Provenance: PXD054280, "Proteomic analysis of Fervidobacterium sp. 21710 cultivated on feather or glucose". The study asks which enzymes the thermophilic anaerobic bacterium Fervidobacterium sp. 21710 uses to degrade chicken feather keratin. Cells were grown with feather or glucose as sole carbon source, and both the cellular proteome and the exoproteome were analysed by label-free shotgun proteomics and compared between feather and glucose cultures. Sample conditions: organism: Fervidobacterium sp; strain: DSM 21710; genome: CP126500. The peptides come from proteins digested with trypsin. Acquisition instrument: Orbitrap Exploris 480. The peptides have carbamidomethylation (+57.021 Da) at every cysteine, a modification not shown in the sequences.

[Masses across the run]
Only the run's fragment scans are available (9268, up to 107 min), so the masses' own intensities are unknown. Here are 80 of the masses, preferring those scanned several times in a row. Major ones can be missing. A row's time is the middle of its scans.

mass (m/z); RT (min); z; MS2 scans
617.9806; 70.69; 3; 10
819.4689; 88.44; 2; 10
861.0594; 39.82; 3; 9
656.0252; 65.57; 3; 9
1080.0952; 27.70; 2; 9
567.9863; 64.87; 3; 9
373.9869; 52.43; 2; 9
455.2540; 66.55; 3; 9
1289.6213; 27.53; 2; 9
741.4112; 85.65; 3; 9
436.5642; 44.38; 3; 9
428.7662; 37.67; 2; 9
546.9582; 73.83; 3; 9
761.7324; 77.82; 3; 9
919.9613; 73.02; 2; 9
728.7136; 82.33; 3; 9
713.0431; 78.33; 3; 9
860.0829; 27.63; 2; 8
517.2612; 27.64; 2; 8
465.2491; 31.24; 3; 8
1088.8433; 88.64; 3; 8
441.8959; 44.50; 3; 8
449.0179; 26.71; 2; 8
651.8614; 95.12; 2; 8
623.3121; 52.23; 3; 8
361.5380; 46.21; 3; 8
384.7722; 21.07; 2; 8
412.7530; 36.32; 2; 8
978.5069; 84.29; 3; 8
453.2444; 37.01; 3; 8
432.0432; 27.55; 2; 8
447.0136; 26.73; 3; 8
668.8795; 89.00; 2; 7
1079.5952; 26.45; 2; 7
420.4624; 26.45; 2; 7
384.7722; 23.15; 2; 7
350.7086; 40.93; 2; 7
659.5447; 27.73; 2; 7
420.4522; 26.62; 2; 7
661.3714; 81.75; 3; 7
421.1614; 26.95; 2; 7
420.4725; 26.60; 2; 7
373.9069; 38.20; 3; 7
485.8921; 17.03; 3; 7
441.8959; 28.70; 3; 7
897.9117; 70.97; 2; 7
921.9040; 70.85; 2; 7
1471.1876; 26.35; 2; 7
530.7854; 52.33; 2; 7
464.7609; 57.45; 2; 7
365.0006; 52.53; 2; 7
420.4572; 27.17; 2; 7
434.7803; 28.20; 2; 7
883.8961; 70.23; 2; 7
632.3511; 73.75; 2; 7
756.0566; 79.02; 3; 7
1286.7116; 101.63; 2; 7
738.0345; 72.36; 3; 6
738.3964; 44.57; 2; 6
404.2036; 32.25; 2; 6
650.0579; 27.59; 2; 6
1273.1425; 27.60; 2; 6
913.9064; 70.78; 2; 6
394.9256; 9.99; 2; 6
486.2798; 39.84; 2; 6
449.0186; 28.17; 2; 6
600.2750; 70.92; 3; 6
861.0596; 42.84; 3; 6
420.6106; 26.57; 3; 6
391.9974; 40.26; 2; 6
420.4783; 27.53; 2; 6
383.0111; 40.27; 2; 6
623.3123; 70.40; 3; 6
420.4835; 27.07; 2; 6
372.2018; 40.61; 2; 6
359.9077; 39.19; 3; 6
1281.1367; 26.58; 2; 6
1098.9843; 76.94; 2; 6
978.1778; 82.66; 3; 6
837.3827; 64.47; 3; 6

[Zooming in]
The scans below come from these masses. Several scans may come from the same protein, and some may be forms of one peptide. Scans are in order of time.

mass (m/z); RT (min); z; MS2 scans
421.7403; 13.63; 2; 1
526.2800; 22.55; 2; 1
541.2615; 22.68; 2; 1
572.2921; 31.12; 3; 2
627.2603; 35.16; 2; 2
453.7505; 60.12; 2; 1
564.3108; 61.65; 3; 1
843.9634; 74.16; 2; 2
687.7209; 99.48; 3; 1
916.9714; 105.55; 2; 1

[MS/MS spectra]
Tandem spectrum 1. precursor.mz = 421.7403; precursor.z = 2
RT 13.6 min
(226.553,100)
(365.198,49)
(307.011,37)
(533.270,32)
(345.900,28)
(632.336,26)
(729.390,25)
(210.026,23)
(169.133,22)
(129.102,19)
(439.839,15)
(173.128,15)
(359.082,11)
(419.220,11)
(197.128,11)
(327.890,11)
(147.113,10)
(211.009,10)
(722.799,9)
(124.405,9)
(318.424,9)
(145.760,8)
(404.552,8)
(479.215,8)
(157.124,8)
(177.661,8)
Peak identities: 129.102 -> y(1)-H2O | 147.113 -> y(1) | 365.198 -> y(7)²⁺ | 419.220 -> y(4) | 533.270 -> y(5) | 632.336 -> y(6) | 729.390 -> y(7)
Interpretation: IPVNGQSK
Confidence: probable, 95%
From: Phosphotransferase (ENT78_10530, A0A7V4KFG1, Fervidobacterium pennivorans)

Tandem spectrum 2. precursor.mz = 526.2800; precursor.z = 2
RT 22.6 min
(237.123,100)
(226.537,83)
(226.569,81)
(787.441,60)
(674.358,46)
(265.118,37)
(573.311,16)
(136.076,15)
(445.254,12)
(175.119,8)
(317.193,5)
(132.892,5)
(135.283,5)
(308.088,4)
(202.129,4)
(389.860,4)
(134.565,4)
Peak identities: 136.076 -> imm(Y) | 175.119 -> y(1) | 237.123 -> a(2) | 265.118 -> b(2) | 317.193 -> y(3) | 445.254 -> y(4) | 573.311 -> y(5) | 674.358 -> y(6) | 787.441 -> y(7)
Interpretation: TYLTQQAAR
Confidence: confident, 99%
From: Phosphotransferase (ENT78_10530, A0A7V4KFG1, Fervidobacterium pennivorans)

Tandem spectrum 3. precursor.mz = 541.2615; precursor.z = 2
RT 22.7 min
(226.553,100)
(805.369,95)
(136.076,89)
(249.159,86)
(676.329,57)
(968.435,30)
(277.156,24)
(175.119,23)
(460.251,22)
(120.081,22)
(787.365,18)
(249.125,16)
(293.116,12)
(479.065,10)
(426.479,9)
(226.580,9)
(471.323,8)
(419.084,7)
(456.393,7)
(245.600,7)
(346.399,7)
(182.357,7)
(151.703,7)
Peak identities: 136.076 -> imm(Y) | 175.119 -> y(1) | 249.159 -> a(2) | 277.156 -> b(2) | 293.116 -> YE internal | 460.251 -> y(4) | 676.329 -> y(6) | 787.365 -> y(7)-H2O | 805.369 -> y(7) | 968.435 -> y(8)
Interpretation: LYESEGVER
Confidence: confident, 99%
From: ABC transporter substrate-binding protein (JM64_04340, A0A172T370, Fervidobacterium pennivorans)

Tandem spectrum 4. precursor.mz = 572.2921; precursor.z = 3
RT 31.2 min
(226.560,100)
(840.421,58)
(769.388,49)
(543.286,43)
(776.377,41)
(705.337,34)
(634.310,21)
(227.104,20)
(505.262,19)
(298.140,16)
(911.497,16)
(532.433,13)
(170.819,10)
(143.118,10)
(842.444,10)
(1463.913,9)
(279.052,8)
Peak identities: 227.104 -> PE internal | 298.140 -> PEA internal | 505.262 -> y(4) | 543.286 -> b(5) | 634.310 -> y(5) | 705.337 -> y(6) | 769.388 -> b(7) | 776.377 -> y(7) | 840.421 -> b(8)
Interpretation: RGEVTPEAVAAETQEK
Confidence: probable, 90%
From: ABC transporter substrate-binding protein (JM64_04340, A0A172T370, Fervidobacterium pennivorans)

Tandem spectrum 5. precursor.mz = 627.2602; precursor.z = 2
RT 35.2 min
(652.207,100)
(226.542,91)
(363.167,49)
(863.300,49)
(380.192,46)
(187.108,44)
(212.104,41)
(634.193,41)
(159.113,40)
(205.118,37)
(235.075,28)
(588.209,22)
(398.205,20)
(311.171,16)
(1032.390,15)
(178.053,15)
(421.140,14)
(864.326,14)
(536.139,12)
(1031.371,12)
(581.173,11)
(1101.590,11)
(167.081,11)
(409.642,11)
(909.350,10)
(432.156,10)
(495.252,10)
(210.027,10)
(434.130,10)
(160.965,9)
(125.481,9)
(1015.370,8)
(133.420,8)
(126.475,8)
Peak identities: 187.108 -> y(2)-H2O | 205.118 -> y(2) | 212.104 -> PN internal | 235.075 -> b(2) | 311.171 -> PNV internal | 398.205 -> PNVS internal | 421.140 -> b(4) | 581.173 -> b(5) | 588.209 -> b(6)-CH4SO | 634.193 -> b(6)-H2O | 652.207 -> b(6) | 863.300 -> b(8)
Interpretation: M[+15.9949]SGECAPNVSVS
Confidence: confident, 99%

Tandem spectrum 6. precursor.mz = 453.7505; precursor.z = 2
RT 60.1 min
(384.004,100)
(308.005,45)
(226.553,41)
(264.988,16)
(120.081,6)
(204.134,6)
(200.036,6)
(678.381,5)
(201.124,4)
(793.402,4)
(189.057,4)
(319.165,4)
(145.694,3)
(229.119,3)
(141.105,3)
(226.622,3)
Peak identities: 120.081 -> imm(F) | 201.124 -> a(2) | 204.134 -> y(2) | 229.119 -> b(2) | 319.165 -> y(3) | 678.381 -> y(6) | 793.402 -> y(7)
Interpretation: IDFLVDGK
Confidence: probable, 90%
From: Phosphotransferase (ENT78_10530, A0A7V4KFG1, Fervidobacterium pennivorans)

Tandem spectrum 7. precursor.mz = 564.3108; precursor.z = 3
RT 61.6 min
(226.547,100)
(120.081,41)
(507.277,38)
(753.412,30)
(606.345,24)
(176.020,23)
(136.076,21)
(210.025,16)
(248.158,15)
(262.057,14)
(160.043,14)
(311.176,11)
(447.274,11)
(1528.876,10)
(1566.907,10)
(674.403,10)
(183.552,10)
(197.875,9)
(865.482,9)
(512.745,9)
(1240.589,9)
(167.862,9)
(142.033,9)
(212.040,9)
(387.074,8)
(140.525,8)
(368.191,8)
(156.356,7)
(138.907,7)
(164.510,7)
Peak identities: 120.081 -> imm(F) | 136.076 -> imm(Y) | 248.158 -> y(2) | 447.274 -> b(4) | 507.277 -> y(5) | 606.345 -> y(6) | 674.403 -> b(6) | 753.412 -> y(7)
Interpretation: LPVHINYTFVSATTK
Confidence: probable, 90%
From: ABC transporter substrate-binding protein (JM64_04340, A0A172T370, Fervidobacterium pennivorans)

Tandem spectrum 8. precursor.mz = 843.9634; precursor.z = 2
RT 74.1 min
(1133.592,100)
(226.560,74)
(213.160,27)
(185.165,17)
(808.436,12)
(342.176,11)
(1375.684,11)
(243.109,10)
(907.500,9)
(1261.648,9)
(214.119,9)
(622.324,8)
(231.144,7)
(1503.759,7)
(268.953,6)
Peak identities: 185.165 -> a(2) | 213.160 -> b(2) | 214.119 -> VN internal | 243.109 -> NQ internal | 342.176 -> VNQ internal | 622.324 -> y(11)-H2O²⁺ | 808.436 -> y(7) | 907.500 -> y(8) | 1133.592 -> y(10) | 1261.648 -> y(11) | 1375.684 -> y(12)
Interpretation: LVVNQPEVNSFLTAR
Confidence: probable, 90%
From: ABC transporter substrate-binding protein (JM64_04340, A0A172T370, Fervidobacterium pennivorans)

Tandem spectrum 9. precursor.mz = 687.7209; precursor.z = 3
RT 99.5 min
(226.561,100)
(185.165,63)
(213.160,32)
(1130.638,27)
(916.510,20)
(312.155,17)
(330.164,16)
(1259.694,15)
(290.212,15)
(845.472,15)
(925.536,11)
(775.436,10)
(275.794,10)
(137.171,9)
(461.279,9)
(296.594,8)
Peak identities: 185.165 -> a(2) | 213.160 -> b(2) | 312.155 -> IDT-H2O internal | 330.164 -> IDT internal | 461.279 -> y(4) | 845.472 -> y(8) | 916.510 -> y(9) | 1130.638 -> y(11) | 1259.694 -> y(12)
Interpretation: LVIDTLFETIAAALEKGEK
Confidence: probable, 90%
From: Integration host factor (JM64_07645, A0A172T4D7, Fervidobacterium pennivorans)

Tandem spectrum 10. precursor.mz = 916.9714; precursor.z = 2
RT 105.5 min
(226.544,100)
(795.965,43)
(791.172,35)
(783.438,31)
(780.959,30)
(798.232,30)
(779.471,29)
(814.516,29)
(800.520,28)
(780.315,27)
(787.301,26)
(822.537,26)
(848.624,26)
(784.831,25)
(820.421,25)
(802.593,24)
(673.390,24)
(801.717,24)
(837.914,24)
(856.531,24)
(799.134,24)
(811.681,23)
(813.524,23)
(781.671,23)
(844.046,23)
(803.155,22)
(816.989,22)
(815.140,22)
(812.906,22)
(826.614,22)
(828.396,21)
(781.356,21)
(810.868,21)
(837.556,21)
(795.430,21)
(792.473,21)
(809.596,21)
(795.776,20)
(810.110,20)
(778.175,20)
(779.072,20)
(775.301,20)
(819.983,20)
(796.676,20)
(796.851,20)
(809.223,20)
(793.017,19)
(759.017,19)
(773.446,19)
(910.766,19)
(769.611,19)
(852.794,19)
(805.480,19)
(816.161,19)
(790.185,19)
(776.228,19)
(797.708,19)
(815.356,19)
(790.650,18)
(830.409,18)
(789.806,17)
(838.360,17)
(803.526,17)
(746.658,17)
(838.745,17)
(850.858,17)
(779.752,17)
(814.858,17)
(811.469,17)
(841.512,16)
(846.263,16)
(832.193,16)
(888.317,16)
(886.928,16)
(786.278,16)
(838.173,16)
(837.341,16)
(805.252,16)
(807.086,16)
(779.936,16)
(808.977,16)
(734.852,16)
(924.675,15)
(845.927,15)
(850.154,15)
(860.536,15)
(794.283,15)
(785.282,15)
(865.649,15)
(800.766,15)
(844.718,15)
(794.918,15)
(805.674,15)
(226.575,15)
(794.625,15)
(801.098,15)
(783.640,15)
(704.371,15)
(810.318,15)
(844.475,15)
Peak identities: nothing assigned
Interpretation: no reliable match

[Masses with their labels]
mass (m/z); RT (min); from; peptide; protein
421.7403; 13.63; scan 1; IPVNGQSK; Phosphotransferase (A0A7V4KFG1)
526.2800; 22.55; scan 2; TYLTQQAAR; Phosphotransferase (A0A7V4KFG1)
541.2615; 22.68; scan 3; LYESEGVER; ABC transporter substrate-binding protein (A0A172T370)
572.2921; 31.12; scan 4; RGEVTPEAVAAETQEK; ABC transporter substrate-binding protein (A0A172T370)
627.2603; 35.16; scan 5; M[+15.9949]SGECAPNVSVS; -
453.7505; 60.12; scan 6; IDFLVDGK; Phosphotransferase (A0A7V4KFG1)
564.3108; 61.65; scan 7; LPVHINYTFVSATTK; ABC transporter substrate-binding protein (A0A172T370)
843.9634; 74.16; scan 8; LVVNQPEVNSFLTAR; ABC transporter substrate-binding protein (A0A172T370)
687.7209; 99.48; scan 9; LVIDTLFETIAAALEKGEK; Integration host factor (A0A172T4D7)
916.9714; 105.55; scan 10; no label; -

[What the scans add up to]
- Scans 1, 2 and 6: 3 peptides of Phosphotransferase (ENT78_10530, A0A7V4KFG1, Fervidobacterium pennivorans). These scans cover residues 77-93 and 428-435 of its 781 residues.
- Scans 3, 4, 7 and 8: 4 peptides of ABC transporter substrate-binding protein (JM64_04340, A0A172T370, Fervidobacterium pennivorans). These scans cover residues 53-67, 299-313, 338-346 and 414-429 of its 462 residues.